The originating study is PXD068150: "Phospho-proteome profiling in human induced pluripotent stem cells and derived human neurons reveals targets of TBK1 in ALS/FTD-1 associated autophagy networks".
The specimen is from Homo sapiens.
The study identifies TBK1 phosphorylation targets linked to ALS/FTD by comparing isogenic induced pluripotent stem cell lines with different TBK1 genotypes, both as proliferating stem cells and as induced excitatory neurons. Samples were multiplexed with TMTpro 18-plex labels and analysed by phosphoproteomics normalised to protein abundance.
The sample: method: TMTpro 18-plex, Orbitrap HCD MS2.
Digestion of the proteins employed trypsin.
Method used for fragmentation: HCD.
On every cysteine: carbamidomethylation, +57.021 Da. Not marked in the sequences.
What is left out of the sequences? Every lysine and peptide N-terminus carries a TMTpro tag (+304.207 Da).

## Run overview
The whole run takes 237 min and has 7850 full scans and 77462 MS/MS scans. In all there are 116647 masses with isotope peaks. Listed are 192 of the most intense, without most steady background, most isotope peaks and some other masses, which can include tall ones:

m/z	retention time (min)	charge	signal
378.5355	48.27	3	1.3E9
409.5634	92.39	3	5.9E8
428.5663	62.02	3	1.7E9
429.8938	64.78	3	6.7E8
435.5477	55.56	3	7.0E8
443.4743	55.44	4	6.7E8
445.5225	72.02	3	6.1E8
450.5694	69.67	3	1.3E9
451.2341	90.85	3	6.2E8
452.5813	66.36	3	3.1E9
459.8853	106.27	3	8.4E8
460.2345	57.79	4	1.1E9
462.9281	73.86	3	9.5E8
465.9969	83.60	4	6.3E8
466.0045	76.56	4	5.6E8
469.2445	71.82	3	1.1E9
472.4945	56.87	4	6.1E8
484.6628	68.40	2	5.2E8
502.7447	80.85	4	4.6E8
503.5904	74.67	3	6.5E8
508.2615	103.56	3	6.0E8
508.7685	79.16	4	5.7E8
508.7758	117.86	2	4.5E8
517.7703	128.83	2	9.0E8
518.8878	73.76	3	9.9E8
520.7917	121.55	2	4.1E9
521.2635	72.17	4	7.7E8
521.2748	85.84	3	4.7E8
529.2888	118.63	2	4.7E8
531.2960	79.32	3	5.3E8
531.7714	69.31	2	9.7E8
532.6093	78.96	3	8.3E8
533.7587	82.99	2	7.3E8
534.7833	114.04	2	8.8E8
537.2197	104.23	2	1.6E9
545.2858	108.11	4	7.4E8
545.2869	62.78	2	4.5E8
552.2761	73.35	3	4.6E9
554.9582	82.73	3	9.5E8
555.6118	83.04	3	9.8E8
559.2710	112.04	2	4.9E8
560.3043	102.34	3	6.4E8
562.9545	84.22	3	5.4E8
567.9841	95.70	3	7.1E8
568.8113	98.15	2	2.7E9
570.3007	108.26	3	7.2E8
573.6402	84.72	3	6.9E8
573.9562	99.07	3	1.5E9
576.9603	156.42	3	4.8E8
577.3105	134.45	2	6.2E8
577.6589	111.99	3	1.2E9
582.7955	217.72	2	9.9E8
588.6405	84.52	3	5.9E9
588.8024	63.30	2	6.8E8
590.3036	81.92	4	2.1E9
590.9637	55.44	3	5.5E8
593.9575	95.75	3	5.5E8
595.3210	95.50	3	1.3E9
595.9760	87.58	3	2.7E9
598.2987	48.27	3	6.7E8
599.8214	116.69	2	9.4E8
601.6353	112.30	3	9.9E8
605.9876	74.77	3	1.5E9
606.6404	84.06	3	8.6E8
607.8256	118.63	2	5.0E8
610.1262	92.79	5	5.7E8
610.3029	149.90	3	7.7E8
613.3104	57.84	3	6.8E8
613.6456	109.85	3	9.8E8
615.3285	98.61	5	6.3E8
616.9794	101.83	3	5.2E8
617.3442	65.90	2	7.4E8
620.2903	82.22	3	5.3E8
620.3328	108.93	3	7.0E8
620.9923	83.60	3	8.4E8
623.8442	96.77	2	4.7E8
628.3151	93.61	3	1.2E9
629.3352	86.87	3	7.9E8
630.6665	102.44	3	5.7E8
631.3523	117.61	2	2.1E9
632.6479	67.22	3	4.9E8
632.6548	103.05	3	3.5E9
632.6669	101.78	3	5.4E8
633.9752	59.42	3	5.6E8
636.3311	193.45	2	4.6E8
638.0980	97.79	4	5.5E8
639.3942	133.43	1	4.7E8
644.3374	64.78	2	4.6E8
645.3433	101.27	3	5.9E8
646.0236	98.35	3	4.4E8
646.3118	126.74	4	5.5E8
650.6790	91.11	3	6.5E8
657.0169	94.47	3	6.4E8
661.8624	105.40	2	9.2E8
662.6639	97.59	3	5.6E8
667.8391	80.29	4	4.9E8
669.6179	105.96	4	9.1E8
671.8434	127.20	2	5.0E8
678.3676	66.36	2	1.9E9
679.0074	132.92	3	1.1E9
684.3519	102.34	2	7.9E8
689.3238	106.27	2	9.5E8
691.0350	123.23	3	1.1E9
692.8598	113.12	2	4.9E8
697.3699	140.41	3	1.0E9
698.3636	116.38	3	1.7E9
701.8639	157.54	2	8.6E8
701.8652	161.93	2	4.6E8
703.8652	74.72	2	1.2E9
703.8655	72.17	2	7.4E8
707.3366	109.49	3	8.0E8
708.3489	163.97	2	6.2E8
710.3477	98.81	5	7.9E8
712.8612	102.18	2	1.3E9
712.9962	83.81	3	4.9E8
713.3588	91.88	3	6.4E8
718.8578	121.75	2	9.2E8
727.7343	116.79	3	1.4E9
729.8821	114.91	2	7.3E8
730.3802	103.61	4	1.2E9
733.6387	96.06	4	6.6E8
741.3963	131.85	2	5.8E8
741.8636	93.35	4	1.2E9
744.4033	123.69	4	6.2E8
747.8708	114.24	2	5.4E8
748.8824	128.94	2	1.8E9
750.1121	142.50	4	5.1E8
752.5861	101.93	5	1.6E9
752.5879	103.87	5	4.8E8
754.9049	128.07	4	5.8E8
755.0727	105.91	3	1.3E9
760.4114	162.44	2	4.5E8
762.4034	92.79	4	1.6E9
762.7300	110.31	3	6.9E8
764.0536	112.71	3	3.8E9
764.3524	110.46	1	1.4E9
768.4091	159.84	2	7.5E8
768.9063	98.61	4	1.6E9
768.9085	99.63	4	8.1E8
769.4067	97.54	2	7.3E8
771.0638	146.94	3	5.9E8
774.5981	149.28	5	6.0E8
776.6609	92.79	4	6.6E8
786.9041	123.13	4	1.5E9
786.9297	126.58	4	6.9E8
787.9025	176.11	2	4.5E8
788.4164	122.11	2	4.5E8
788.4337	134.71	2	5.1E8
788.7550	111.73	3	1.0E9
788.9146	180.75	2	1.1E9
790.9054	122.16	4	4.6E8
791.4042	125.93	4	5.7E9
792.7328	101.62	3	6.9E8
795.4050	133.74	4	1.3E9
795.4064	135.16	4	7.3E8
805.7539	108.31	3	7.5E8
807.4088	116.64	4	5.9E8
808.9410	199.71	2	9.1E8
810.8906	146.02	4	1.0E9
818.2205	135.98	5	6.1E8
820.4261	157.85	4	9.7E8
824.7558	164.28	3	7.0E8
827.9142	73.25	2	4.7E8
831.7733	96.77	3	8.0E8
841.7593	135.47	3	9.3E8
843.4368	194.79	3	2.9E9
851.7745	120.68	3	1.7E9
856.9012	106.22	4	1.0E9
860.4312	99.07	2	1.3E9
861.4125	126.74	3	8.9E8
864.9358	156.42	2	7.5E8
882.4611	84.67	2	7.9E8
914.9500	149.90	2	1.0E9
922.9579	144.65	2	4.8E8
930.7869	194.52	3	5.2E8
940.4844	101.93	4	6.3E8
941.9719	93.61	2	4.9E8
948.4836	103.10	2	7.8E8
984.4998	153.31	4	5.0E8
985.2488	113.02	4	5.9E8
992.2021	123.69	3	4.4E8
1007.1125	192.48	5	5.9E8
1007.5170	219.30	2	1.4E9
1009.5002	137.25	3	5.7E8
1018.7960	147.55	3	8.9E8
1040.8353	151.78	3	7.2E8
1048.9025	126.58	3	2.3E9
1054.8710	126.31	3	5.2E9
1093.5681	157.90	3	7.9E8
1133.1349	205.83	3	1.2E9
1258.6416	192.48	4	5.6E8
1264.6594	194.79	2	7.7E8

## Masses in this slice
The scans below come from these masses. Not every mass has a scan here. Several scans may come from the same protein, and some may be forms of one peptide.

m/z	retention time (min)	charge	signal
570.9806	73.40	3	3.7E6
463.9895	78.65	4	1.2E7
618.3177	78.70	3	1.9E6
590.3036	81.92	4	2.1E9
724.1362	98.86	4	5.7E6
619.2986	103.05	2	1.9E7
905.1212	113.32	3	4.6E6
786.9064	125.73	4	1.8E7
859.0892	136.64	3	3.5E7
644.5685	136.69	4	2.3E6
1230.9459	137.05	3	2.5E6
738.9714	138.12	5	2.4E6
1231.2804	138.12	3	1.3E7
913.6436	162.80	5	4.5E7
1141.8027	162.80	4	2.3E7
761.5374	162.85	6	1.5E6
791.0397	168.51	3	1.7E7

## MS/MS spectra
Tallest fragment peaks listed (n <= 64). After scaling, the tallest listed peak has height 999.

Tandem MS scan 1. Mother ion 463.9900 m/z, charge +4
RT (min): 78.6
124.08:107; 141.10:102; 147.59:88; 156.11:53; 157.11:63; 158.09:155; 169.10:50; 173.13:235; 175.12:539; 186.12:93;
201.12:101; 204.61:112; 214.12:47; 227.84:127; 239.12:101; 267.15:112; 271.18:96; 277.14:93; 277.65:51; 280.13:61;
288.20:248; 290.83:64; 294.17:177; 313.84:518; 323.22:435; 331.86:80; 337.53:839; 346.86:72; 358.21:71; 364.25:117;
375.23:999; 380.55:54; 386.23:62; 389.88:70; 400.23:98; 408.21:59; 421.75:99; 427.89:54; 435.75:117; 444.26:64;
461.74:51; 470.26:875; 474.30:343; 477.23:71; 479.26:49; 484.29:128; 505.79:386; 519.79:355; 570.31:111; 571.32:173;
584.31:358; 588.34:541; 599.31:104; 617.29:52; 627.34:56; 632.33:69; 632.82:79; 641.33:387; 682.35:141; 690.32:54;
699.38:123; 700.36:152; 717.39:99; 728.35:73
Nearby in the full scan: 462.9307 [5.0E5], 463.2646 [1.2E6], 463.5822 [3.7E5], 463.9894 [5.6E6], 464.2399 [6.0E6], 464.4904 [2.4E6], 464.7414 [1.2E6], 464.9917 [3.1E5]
Possible sequences:
1. RHNSAS(+79.97)VENVSLR	secure
Explained peaks: y1-H2O (157.11); y1-NH3 (158.09); int. SL-CO (173.13); y1 (175.12); int. NV-CO (186.12); int. SL (201.12); int. NV (214.12); b4³⁺ (267.15); y2-NH3 (271.18); y2 (288.20); b5³⁺ (290.83); y3-NH3 (358.21); y3 (375.23); b4²⁺ (400.23); b5²⁺ (435.75); b6-H3PO4²⁺ (470.26); y4 (474.30); b7-H3PO4²⁺ (519.79); y5-NH3 (571.32); b8-H3PO4²⁺ (584.31); y5 (588.34); b9-H3PO4²⁺ (641.33); b9²⁺ (690.32); y6-H2O (699.38); y6-NH3 (700.36); y6 (717.39)

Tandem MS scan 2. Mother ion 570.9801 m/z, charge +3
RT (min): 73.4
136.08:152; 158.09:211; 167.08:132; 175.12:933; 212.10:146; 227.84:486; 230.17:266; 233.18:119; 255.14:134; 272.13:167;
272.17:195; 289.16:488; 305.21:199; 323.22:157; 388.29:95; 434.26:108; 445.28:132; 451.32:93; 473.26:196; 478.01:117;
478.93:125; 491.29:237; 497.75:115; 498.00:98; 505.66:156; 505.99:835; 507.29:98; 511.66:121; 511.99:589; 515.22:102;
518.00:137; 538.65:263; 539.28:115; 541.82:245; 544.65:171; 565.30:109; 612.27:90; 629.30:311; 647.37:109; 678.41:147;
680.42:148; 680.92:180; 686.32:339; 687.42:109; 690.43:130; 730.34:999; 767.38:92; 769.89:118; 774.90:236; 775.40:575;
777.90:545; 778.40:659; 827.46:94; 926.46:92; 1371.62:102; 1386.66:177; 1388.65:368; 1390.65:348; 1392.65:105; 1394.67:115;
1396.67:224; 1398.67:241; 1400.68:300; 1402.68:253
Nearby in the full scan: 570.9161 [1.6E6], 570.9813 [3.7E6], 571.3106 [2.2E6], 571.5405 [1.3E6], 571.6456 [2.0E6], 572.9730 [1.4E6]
Possible sequences:
1. EKDTPNENR	secure
Explained peaks: y1-NH3 (158.09); y1 (175.12); y2-NH3 (272.13); y2 (289.16); intact tag (305.21); b1 (434.26); b3²⁺ (491.29); y4-NH3 (515.22); b4²⁺ (541.82); parent-NH3³⁺ (565.30); y5-NH3 (612.27); y5 (629.30); b6²⁺ (647.37); y6 (730.34)

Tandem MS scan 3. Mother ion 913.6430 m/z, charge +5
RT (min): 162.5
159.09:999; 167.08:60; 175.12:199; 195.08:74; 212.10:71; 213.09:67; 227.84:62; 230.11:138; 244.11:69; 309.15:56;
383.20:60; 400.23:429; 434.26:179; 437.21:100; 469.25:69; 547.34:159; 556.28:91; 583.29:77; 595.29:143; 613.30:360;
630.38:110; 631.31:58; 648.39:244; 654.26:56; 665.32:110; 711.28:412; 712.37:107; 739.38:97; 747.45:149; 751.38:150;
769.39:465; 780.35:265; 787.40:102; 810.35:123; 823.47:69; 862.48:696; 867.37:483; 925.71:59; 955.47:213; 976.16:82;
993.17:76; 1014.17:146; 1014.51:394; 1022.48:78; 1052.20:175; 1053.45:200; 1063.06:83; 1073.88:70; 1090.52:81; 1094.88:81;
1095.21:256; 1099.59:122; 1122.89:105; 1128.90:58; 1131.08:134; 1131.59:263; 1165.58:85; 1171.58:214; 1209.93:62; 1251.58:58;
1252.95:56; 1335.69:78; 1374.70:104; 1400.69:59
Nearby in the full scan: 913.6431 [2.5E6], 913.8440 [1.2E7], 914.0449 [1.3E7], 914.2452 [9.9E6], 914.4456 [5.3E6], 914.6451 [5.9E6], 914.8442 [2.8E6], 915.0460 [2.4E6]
Possible sequences:
1. ELTVDPTAAGDVRPIM(+15.99)HHPPNQIDDLETQWGVGSS(+79.97)PQR	probable
Explained peaks: immonium W (159.09); y1 (175.12); int. PN (212.10); int. DP (213.09); int. TQ (230.11); int. WG (244.11); int. PPN (309.15); y3-NH3 (383.20); y3 (400.23); b1 (434.26); int. PPNQ (437.21); y4-H3PO4 (469.25); b2 (547.34); y5-H3PO4 (556.28); y6-H3PO4 (613.30); b3-H2O (630.38); b3 (648.39); y5 (654.26); int. PPNQID (665.32); y6 (711.28); y7-H3PO4 (712.37); b4 (747.45); y8-H3PO4 (769.39); y7 (810.35); b5 (862.48); y8 (867.37); y9-H3PO4 (955.47); b25³⁺ (1014.17); b25³⁺ 13C (1014.51); y9 (1053.45); b27³⁺ (1094.88); b27³⁺ 13C (1095.21); b18²⁺ (1131.08); b18²⁺ 13C (1131.59); b11 (1374.70)

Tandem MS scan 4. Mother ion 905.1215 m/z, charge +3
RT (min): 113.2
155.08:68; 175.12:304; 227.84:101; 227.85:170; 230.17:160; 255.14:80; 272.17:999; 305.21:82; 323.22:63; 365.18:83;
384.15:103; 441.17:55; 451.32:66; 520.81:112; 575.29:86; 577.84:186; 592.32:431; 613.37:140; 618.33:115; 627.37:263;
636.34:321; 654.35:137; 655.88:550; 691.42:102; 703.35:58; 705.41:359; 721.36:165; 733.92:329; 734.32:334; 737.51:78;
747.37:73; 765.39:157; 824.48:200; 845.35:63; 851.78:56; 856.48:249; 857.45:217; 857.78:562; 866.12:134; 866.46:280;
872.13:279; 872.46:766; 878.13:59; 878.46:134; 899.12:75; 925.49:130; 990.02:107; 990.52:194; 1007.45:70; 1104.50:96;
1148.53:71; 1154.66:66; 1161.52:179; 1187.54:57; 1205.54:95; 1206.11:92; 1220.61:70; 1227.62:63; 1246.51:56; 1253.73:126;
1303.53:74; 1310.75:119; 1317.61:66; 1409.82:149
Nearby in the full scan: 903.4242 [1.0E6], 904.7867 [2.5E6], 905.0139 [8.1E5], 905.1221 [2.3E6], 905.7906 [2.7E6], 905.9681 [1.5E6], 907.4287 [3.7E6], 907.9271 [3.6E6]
Possible sequences:
1. KSSEGGVGVGPGGGDEPPTS(+79.97)PR picked at isotope +1	probable
Explained peaks: int. GP (155.08); y1 (175.12); y2-NH3 (255.14); y2 (272.17); intact tag (305.21); int. PGGGD (384.15); b4²⁺ (520.81); b6²⁺ (577.84); b7²⁺ (627.37); y6-H3PO4 (636.34); b8²⁺ (655.88); b9²⁺ (705.41); b10²⁺ (733.92); y6 (734.32); b1 (737.51); y7-H3PO4 (765.39); y7-H2O (845.35); parent-H3PO4³⁺ (872.13); parent-H3PO4³⁺ 13C (872.46); parent-NH3³⁺ (899.12); b15²⁺ (925.49); b16²⁺ (990.02); b16²⁺ 13C (990.52); y12-H3PO4 (1148.53); b6 (1154.66); y12 (1246.51); b7 (1253.73); y13 (1303.53); b8 (1310.75); b9 (1409.82)

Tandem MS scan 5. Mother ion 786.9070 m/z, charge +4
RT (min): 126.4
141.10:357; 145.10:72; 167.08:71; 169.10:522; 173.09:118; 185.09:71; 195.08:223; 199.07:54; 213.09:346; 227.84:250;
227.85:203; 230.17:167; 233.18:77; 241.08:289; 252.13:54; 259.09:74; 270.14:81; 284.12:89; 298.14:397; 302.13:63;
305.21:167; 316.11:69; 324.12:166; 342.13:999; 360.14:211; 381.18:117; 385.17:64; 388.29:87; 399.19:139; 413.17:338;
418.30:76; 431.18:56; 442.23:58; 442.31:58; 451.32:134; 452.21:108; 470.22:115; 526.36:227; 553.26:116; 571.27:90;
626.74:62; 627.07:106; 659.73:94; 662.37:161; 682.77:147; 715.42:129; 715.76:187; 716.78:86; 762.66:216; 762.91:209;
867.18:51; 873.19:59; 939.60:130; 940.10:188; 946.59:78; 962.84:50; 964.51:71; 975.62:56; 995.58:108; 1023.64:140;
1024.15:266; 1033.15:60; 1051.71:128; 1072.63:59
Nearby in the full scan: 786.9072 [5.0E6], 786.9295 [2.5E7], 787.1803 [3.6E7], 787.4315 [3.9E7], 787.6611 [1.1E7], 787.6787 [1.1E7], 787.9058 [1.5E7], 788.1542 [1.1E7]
Possible sequences: no reliable match

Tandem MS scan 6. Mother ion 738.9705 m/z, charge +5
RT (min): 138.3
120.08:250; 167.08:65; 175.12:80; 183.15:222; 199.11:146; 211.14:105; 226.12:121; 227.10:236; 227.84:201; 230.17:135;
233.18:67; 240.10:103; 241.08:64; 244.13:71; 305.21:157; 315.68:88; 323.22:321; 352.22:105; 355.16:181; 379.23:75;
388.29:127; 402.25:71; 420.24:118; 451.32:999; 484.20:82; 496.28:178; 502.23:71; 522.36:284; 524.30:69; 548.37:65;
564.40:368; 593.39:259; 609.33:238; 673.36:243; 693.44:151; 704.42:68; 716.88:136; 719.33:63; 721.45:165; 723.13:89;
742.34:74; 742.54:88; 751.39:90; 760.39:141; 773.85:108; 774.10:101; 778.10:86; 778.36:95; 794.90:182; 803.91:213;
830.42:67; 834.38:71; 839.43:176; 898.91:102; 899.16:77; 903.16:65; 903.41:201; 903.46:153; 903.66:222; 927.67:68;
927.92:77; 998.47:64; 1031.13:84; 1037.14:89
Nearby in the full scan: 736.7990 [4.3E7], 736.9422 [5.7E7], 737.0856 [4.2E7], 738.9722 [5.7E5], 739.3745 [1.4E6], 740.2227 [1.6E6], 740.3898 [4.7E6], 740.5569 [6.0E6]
Possible sequences:
1. ARPSQFPEQSSSAQQN(+0.98)GS(+79.97)VSDISPVQAAK	favoured
2. ARPSQFPEQSSSAQQNGSVSDIS(+79.97)PVQAAK picked at isotope +1	outside chance
Explained peaks (best match): immonium F (120.08); int. PE-CO (199.11); int. PE (227.10); intact tag (305.21); int. PEQ (355.16); y5-NH3²⁺ (402.25); y1 (451.32); b6²⁺ (496.28); int. QFPE (502.23); y2 (522.36); y3 (593.39); b8²⁺ (609.33); b9²⁺ (673.36); y4-NH3 (704.42); b10²⁺ (716.88); y4 (721.45); b11-H2O²⁺ (751.39); b11²⁺ (760.39); b12-H2O²⁺ (794.90); b12²⁺ (803.91); b13-H2O²⁺ (830.42); b13²⁺ (839.43); b14²⁺ (903.46)

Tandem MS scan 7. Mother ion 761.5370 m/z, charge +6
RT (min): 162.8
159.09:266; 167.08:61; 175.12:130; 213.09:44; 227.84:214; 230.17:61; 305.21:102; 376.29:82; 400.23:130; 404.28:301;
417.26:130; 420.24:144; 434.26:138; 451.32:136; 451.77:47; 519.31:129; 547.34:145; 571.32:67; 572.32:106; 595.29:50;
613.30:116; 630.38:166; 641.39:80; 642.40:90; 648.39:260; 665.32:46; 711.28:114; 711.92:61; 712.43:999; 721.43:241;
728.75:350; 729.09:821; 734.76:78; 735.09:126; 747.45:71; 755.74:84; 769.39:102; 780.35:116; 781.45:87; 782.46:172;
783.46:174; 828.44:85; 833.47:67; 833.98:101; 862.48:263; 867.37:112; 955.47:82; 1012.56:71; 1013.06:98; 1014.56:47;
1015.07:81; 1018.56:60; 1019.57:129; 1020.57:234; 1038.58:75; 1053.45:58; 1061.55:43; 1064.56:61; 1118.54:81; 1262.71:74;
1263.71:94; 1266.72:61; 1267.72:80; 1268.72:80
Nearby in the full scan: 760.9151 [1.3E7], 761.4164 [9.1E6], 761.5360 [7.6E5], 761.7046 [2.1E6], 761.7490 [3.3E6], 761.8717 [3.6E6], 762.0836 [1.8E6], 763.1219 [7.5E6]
The same neutral mass as scan 3, at another charge and at about the same time. Shared peaks include scan 3's b3, b4, b5, y1, y3, y6, y8 and y9.
Possible sequences:
1. ELTVDPTAAGDVRPIM(+15.99)HHPPNQIDDLETQWGVGSS(+79.97)PQR	favoured
2. ELTVDPTAAGDVRPIM(+15.99)HHPPNQIDDLETQWGVGS(+79.97)SPQR	outside chance
Localization is not certain.
Explained peaks (best match): immonium W (159.09); y1 (175.12); intact tag (305.21); y3 (400.23); b1 (434.26); b2 (547.34); y6-H3PO4 (613.30); b3-H2O (630.38); b3 (648.39); int. PPNQID (665.32); y6 (711.28); b4 (747.45); y8-H3PO4 (769.39); b5 (862.48); y8 (867.37); y9-H3PO4 (955.47); y9 (1053.45)

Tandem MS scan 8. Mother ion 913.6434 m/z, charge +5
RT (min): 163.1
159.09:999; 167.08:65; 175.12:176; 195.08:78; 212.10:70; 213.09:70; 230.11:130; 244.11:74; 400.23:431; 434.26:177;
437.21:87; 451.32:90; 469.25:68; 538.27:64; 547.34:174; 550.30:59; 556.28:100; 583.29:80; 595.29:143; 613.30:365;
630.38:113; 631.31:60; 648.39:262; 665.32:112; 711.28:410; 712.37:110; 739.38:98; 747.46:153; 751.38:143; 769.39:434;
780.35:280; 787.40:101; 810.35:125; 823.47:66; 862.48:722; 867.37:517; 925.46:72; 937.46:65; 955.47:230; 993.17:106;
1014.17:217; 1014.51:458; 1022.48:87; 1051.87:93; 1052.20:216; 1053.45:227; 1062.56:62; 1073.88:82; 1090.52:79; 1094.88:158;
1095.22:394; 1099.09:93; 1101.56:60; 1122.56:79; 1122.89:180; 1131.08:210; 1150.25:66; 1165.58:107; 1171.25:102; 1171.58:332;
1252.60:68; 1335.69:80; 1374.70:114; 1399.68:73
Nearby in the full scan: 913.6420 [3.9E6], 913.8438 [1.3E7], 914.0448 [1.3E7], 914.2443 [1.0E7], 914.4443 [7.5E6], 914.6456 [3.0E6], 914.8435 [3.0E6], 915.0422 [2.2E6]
Same precursor as scan 3. The peaks in common include that scan's b25³⁺, b27³⁺, y1, y3, y6, y7, y8 and y9.
Possible sequences:
1. ELTVDPTAAGDVRPIM(+15.99)HHPPNQIDDLETQWGVGSS(+79.97)PQR	probable
Explained peaks: immonium W (159.09); y1 (175.12); int. PN (212.10); int. DP (213.09); int. TQ (230.11); int. WG (244.11); y3 (400.23); b1 (434.26); int. PPNQ (437.21); y4-H3PO4 (469.25); b2 (547.34); int. PPNQI (550.30); y5-H3PO4 (556.28); y6-H3PO4 (613.30); b3-H2O (630.38); b3 (648.39); int. PPNQID (665.32); y6 (711.28); y7-H3PO4 (712.37); b4 (747.46); y8-H3PO4 (769.39); y7 (810.35); b5 (862.48); y8 (867.37); y9-H3PO4 (955.47); b25³⁺ (1014.17); b25³⁺ 13C (1014.51); b26³⁺ (1051.87); b26³⁺ 13C (1052.20); y9 (1053.45); b17²⁺ (1062.56); b27³⁺ (1094.88); b27³⁺ 13C (1095.22); b18-NH3²⁺ (1122.56); b18²⁺ (1131.08); b29³⁺ (1171.25); b29³⁺ 13C (1171.58); b11 (1374.70)

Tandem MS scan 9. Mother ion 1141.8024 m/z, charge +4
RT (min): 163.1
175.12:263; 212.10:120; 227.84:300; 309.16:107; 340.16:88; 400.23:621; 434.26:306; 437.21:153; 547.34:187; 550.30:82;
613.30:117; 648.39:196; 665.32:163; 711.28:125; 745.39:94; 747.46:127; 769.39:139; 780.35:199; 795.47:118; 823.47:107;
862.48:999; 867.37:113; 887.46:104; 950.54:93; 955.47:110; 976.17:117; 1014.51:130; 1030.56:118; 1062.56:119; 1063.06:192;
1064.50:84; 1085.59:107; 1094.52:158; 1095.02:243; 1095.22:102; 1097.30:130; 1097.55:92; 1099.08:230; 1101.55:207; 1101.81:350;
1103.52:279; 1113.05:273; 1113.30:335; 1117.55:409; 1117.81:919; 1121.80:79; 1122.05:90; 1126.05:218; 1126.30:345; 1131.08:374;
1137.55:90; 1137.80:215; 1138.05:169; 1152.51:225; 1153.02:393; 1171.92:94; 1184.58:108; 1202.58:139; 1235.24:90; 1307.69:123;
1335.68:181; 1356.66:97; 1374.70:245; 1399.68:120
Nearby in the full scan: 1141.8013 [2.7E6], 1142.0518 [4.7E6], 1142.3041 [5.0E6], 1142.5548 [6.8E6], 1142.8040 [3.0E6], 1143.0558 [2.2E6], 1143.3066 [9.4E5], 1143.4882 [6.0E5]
The same neutral mass as scan 8, in a different charge state and at about the same time. The peaks in common include that scan's b5, b11, b17²⁺, b18²⁺, y1, y3, y6 and y8.
Possible sequences:
1. ELTVDPTAAGDVRPIM(+15.99)HHPPNQIDDLETQWGVGSS(+79.97)PQR	favoured
2. ELTVDPTAAGDVRPIM(+15.99)HHPPNQIDDLETQWGVGS(+79.97)SPQR	outside chance
Localization is not certain.
Explained peaks (best match): y1 (175.12); int. PPN (309.16); int. PNQ (340.16); y3 (400.23); b1 (434.26); int. PPNQ (437.21); b2 (547.34); int. PPNQI (550.30); y6-H3PO4 (613.30); b3 (648.39); int. PPNQID (665.32); y6 (711.28); b4 (747.46); y8-H3PO4 (769.39); b5 (862.48); y8 (867.37); y9-H3PO4 (955.47); b17²⁺ (1062.56); b17²⁺ 13C (1063.06); y20-H3PO4²⁺ (1103.52); b18²⁺ (1131.08); parent-NH3⁴⁺ (1137.55); parent-NH3⁴⁺ 13C (1137.80); parent-NH3⁴⁺ 13C2 (1138.05); y20²⁺ (1152.51); y20²⁺ 13C (1153.02); y11-H3PO4 (1184.58); b11 (1374.70)

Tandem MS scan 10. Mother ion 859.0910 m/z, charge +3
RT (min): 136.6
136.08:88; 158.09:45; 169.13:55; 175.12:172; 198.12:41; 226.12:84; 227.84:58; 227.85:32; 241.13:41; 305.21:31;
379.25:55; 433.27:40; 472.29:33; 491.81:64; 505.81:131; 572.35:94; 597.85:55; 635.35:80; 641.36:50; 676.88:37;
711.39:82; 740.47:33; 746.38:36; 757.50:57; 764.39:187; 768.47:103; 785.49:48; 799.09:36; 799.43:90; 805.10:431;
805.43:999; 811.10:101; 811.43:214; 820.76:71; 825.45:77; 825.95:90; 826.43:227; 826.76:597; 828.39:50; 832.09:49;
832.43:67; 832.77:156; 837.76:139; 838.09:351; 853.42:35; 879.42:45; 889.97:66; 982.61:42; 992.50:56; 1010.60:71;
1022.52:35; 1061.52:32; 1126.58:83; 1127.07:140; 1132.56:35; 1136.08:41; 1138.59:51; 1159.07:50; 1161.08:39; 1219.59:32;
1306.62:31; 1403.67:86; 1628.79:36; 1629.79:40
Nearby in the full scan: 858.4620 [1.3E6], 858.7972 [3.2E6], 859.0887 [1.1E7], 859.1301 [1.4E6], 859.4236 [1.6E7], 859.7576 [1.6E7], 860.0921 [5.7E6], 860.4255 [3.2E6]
Possible sequences:
1. QRPVPQPSSAS(+79.97)LDEYTLM(+15.99)R	secure
Explained peaks: immonium Y (136.08); y1-NH3 (158.09); y1 (175.12); intact tag (305.21); b1 (433.27); y4-CH4SO (472.29); b6²⁺ (505.81); b2-NH3 (572.35); b8²⁺ (597.85); y5-CH4SO (635.35); b9²⁺ (641.36); b10²⁺ (676.88); b11-H3PO4²⁺ (711.39); a4 (757.50); y6-CH4SO (764.39); b4-NH3 (768.47); b4 (785.49); b13-H3PO4²⁺ (825.45); b13-H3PO4²⁺ 13C (825.95); parent-H3PO4³⁺ (826.43); parent-H3PO4³⁺ 13C (826.76); y6 (828.39); parent-CH4SO³⁺ (837.76); parent-CH4SO³⁺ 13C (838.09); parent-NH3³⁺ (853.42); y7-CH4SO (879.42); b14-H3PO4²⁺ (889.97); a6 (982.61); y8-CH4SO (992.50); b6 (1010.60)

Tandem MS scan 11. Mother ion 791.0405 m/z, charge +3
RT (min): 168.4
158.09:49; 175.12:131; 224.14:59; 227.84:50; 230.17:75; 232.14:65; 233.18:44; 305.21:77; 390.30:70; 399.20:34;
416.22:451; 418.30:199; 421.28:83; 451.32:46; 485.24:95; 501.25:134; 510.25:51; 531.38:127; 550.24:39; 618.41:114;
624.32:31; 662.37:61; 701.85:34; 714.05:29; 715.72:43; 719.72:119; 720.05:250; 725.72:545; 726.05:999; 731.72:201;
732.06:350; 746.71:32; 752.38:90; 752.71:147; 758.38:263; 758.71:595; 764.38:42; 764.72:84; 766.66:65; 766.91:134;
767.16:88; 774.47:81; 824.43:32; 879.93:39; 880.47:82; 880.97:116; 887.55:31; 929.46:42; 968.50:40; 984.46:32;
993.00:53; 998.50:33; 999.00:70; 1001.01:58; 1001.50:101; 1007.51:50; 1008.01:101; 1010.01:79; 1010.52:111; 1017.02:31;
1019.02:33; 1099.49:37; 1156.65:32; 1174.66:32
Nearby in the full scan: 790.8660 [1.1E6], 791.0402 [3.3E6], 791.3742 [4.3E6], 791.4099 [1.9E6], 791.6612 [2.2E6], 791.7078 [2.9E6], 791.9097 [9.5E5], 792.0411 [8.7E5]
Possible sequences:
1. LLSS(+79.97)SLTADCSLRS(+79.97)PSGR	uncertain
2. LLSSS(+79.97)LTADCSLRS(+79.97)PSGR	uncertain
3. LLSSSLT(+79.97)ADCSLRS(+79.97)PSGR	outside chance
Localization is not certain.
Explained peaks (best match): y1-NH3 (158.09); y1 (175.12); y2 (232.14); intact tag (305.21); a1 (390.30); y4-NH3 (399.20); y4 (416.22); b1 (418.30); y5-H3PO4 (485.24); y9-H3PO4²⁺ (501.25); b2 (531.38); y9²⁺ (550.24); b3 (618.41); parent-H3PO4³⁺ (758.38); parent-H3PO4³⁺ 13C (758.71); b5-H3PO4 (774.47); b6-H3PO4 (887.55); b14-H3PO4²⁺ (929.46); b9-H3PO4 (1174.66)

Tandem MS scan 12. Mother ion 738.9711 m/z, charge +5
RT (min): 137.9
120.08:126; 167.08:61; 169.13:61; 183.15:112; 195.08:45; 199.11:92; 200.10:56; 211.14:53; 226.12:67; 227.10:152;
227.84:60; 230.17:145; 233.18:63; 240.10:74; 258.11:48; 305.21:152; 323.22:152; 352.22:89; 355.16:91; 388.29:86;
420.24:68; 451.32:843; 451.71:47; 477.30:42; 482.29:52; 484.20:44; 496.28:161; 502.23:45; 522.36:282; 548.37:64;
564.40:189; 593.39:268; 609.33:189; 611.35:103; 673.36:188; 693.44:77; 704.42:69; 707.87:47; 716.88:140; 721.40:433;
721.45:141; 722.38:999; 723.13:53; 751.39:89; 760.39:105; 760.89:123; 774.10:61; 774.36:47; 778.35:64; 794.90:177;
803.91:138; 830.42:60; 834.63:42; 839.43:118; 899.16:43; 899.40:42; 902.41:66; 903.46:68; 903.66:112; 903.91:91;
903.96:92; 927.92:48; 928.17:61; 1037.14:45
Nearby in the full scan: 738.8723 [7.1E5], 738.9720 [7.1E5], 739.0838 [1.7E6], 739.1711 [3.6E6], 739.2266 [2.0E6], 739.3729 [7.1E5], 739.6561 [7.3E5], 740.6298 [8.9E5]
Possible sequences:
1. ARPSQFPEQSSSAQQN(+0.98)GS(+79.97)VSDISPVQAAK	uncertain
2. ARPSQFPEQSSSAQQNGSVSDIS(+79.97)PVQAAK picked at isotope +1	outside chance
Explained peaks (best match): immonium F (120.08); int. PE-CO (199.11); int. AQ (200.10); int. PE (227.10); int. EQ-H2O (240.10); int. EQ (258.11); intact tag (305.21); int. PEQ (355.16); y1 (451.32); b6²⁺ (496.28); int. QFPE (502.23); y2 (522.36); y3 (593.39); b8²⁺ (609.33); b9²⁺ (673.36); y4-NH3 (704.42); b10-H2O²⁺ (707.87); b10²⁺ (716.88); y4 (721.45); b11-H2O²⁺ (751.39); b11²⁺ (760.39); b11²⁺ 13C (760.89); b12-H2O²⁺ (794.90); b12²⁺ (803.91); b13-H2O²⁺ (830.42); b13²⁺ (839.43); b14²⁺ (903.46); b14²⁺ 13C (903.96)

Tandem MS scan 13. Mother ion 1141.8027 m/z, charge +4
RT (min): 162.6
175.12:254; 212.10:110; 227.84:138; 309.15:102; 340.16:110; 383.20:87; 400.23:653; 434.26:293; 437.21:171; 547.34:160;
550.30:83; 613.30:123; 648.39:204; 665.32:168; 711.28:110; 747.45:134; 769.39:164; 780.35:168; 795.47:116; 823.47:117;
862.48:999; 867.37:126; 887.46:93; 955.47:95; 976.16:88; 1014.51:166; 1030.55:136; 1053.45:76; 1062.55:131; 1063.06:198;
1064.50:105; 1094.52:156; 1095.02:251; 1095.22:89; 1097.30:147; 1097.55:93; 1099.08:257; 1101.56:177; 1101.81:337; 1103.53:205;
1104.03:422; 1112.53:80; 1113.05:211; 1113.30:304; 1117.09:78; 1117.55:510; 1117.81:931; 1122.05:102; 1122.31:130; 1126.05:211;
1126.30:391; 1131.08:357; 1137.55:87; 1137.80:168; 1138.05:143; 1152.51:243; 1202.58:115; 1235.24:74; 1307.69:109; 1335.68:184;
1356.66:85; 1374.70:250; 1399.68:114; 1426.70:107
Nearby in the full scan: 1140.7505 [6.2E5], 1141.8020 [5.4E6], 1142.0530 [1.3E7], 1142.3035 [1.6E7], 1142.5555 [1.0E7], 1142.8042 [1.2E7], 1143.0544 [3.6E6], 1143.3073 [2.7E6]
The same neutral mass as scan 8, in a different charge state. Recurring here: scan 8's b11, b17²⁺, b18²⁺, y1, y3, y6, y8 and y9.
Possible sequences:
1. ELTVDPTAAGDVRPIM(+15.99)HHPPNQIDDLETQWGVGSS(+79.97)PQR	favoured
2. ELTVDPTAAGDVRPIM(+15.99)HHPPNQIDDLETQWGVGS(+79.97)SPQR	outside chance
Localization is not certain.
Explained peaks (best match): y1 (175.12); int. PPN (309.15); int. PNQ (340.16); y3-NH3 (383.20); y3 (400.23); b1 (434.26); int. PPNQ (437.21); b2 (547.34); int. PPNQI (550.30); y6-H3PO4 (613.30); b3 (648.39); int. PPNQID (665.32); y6 (711.28); b4 (747.45); y8-H3PO4 (769.39); b5 (862.48); y8 (867.37); y9-H3PO4 (955.47); y9 (1053.45); b17²⁺ (1062.55); b17²⁺ 13C (1063.06); y20-H3PO4²⁺ (1103.53); y20-H3PO4²⁺ 13C (1104.03); b18²⁺ (1131.08); parent-NH3⁴⁺ (1137.55); parent-NH3⁴⁺ 13C (1137.80); parent-NH3⁴⁺ 13C2 (1138.05); y20²⁺ (1152.51); b11 (1374.70); y13-H3PO4 (1426.70)

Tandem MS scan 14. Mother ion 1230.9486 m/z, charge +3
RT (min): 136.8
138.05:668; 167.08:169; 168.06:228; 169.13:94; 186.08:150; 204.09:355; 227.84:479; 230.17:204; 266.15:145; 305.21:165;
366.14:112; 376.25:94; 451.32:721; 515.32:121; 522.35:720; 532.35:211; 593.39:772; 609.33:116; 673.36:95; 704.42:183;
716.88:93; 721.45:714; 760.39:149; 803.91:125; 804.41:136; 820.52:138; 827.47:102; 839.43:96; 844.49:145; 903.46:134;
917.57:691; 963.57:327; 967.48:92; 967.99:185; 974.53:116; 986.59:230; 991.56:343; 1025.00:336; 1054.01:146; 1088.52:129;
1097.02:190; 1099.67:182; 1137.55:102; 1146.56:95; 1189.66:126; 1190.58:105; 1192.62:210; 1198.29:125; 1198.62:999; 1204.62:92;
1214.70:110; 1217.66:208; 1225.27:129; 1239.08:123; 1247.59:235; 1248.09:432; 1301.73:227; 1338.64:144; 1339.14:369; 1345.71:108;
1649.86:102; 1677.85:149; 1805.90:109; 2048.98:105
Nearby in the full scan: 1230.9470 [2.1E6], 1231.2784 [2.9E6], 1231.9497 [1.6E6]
Possible sequences:
1. ARPSQFPEQSSSAQQN(+0.98)GSVSDIS(+79.97)PVQAAK	probable
Explained peaks: intact tag (305.21); b1 (376.25); y1 (451.32); b2-NH3 (515.32); y2 (522.35); b2 (532.35); y3 (593.39); b8²⁺ (609.33); b9²⁺ (673.36); y4-NH3 (704.42); b10²⁺ (716.88); y4 (721.45); b11²⁺ (760.39); b12²⁺ (803.91); b12²⁺ 13C (804.41); y5 (820.52); b5-NH3 (827.47); b13²⁺ (839.43); b5 (844.49); b14²⁺ (903.46); y6 (917.57); a6 (963.57); b15²⁺ (967.48); b15²⁺ 13C (967.99); b6-NH3 (974.53); y7-H3PO4 (986.59); b6 (991.56); b16²⁺ (1025.00); b18-NH3²⁺ (1088.52); b18²⁺ (1097.02); y8-H3PO4 (1099.67); b19-H2O²⁺ (1137.55); b19²⁺ (1146.56); a8 (1189.66); parent-H3PO4³⁺ (1198.29); y9-H3PO4 (1214.70); b8 (1217.66); parent-NH3³⁺ (1225.27); b21-NH3²⁺ (1239.08); b21²⁺ (1247.59); b21²⁺ 13C (1248.09); y10-H3PO4 (1301.73); b23-H3PO4²⁺ (1338.64); b23-H3PO4²⁺ 13C (1339.14); b9 (1345.71); a13 (1649.86); b13 (1677.85); b14 (1805.90); b16 (2048.98)

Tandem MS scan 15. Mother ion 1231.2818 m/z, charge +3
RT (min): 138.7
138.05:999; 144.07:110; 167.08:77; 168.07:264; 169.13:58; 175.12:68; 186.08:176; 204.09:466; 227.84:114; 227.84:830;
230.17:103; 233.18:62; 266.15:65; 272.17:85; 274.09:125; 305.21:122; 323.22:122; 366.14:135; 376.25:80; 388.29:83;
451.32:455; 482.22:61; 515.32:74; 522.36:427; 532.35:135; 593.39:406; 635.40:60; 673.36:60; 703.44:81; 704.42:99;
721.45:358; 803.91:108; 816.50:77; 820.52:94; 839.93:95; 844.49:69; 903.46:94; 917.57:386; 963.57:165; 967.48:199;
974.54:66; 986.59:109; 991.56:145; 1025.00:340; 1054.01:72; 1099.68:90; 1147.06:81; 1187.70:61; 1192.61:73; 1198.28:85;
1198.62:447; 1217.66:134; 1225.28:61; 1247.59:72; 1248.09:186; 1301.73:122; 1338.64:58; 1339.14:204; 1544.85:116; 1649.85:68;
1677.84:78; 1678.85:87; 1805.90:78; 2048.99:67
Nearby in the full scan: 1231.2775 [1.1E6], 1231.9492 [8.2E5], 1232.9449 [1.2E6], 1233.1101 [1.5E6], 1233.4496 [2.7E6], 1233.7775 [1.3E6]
Possible sequences:
1. ARPSQFPEQSSSAQQN(+0.98)GSVS(+79.97)DISPVQAAK picked at isotope +1	probable
Explained peaks: intact tag (305.21); b1 (376.25); y1 (451.32); b2-NH3 (515.32); y2 (522.36); b2 (532.35); y3 (593.39); b9²⁺ (673.36); y4-H2O (703.44); y4-NH3 (704.42); y4 (721.45); b12²⁺ (803.91); a5 (816.50); y5 (820.52); b5 (844.49); b14²⁺ (903.46); y6 (917.57); a6 (963.57); b15²⁺ (967.48); b6-NH3 (974.54); y7-H2O (986.59); b6 (991.56); b16²⁺ (1025.00); y8-H2O (1099.68); parent-H3PO4³⁺ (1198.28); parent-H3PO4³⁺ 13C (1198.62); b8 (1217.66); parent-NH3³⁺ (1225.28); y10-H3PO4 (1301.73); b23-H3PO4²⁺ (1338.64); b23-H3PO4²⁺ 13C (1339.14); y13-H3PO4 (1544.85); a13 (1649.85); b13 (1677.84); b13 13C (1678.85); b14 (1805.90); b16 (2048.99)

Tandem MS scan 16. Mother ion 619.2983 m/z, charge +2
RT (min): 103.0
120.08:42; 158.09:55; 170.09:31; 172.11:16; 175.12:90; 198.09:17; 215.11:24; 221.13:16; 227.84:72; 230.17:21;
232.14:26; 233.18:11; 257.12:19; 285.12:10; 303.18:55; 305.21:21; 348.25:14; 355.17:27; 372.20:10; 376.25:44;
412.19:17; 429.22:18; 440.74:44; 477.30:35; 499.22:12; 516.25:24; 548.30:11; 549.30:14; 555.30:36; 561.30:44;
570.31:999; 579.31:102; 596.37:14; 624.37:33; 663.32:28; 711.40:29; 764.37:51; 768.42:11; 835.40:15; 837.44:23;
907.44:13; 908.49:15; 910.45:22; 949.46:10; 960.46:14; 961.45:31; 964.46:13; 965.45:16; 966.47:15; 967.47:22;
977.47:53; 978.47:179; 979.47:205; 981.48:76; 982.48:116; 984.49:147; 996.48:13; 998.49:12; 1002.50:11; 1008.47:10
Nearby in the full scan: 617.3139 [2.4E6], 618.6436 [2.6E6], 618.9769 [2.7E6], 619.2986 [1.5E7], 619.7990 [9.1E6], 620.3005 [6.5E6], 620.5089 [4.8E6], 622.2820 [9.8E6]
Possible sequences:
1. ATFSGS(+79.97)AGR	secure
Explained peaks: immonium F (120.08); y1-NH3 (158.09); y1 (175.12); y2-NH3 (215.11); y2 (232.14); y3 (303.18); intact tag (305.21); a1 (348.25); y4-H3PO4 (372.20); b1 (376.25); y5-H3PO4 (429.22); b2 (477.30); y6-H3PO4 (516.25); parent-H3PO4²⁺ (570.31); a3 (596.37); b3 (624.37); y7-H3PO4 (663.32); b4 (711.40); y8-H3PO4 (764.37); b5 (768.42); b6-H3PO4 (837.44); b7-H3PO4 (908.49)

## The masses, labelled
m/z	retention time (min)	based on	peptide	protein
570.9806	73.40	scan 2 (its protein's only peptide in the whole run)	EKDTPNENR	SUZ12 (rests on one peptide)
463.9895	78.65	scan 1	RHNSAS(+79.97)VENVSLR	IRS2
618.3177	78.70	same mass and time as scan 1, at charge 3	RHNSAS(+79.97)VENVSLR	IRS2
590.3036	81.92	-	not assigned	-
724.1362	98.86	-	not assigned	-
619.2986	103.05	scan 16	ATFSGS(+79.97)AGR	IRS2
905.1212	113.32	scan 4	KSSEGGVGVGPGGGDEPPTS(+79.97)PR picked at isotope +1	IRS2
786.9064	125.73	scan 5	not assigned	-
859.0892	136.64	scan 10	QRPVPQPSSAS(+79.97)LDEYTLM(+15.99)R	IRS2
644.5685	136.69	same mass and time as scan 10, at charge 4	QRPVPQPSSAS(+79.97)LDEYTLM(+15.99)R	IRS2
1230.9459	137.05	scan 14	ARPSQFPEQSSSAQQN(+0.98)GSVSDIS(+79.97)PVQAAK	KIF2A
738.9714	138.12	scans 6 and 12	ARPSQFPEQSSSAQQN(+0.98)GS(+79.97)VSDISPVQAAK (uncertain)	KIF2A, if the peptide is right
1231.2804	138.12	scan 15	ARPSQFPEQSSSAQQN(+0.98)GSVS(+79.97)DISPVQAAK picked at isotope +1	KIF2A
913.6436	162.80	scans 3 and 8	ELTVDPTAAGDVRPIM(+15.99)HHPPNQIDDLETQWGVGSS(+79.97)PQR	KIF2A
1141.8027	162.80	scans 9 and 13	ELTVDPTAAGDVRPIM(+15.99)HHPPNQIDDLETQWGVGSS(+79.97)PQR (site uncertain)	KIF2A
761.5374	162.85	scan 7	ELTVDPTAAGDVRPIM(+15.99)HHPPNQIDDLETQWGVGSS(+79.97)PQR (site uncertain)	KIF2A
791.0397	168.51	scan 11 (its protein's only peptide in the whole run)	LLSS(+79.97)SLTADCSLRS(+79.97)PSGR (site uncertain)	NAA30 (rests on one peptide)

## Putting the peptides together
- Scans 1, 4, 10 and 16: 4 peptides of Insulin receptor substrate 2 (IRS2, Q9Y4H2). These scans cover residues 584-611 and 1171-1205 of its 1338 residues.
- Scans 3, 7, 8, 9, 13, 14 and 15: 2 peptides of Kinesin-like protein KIF2A (KIF2A, O00139). These scans cover residues 118-146 and 552-589 of its 706 residues. Scans 6 and 12 may belong here too.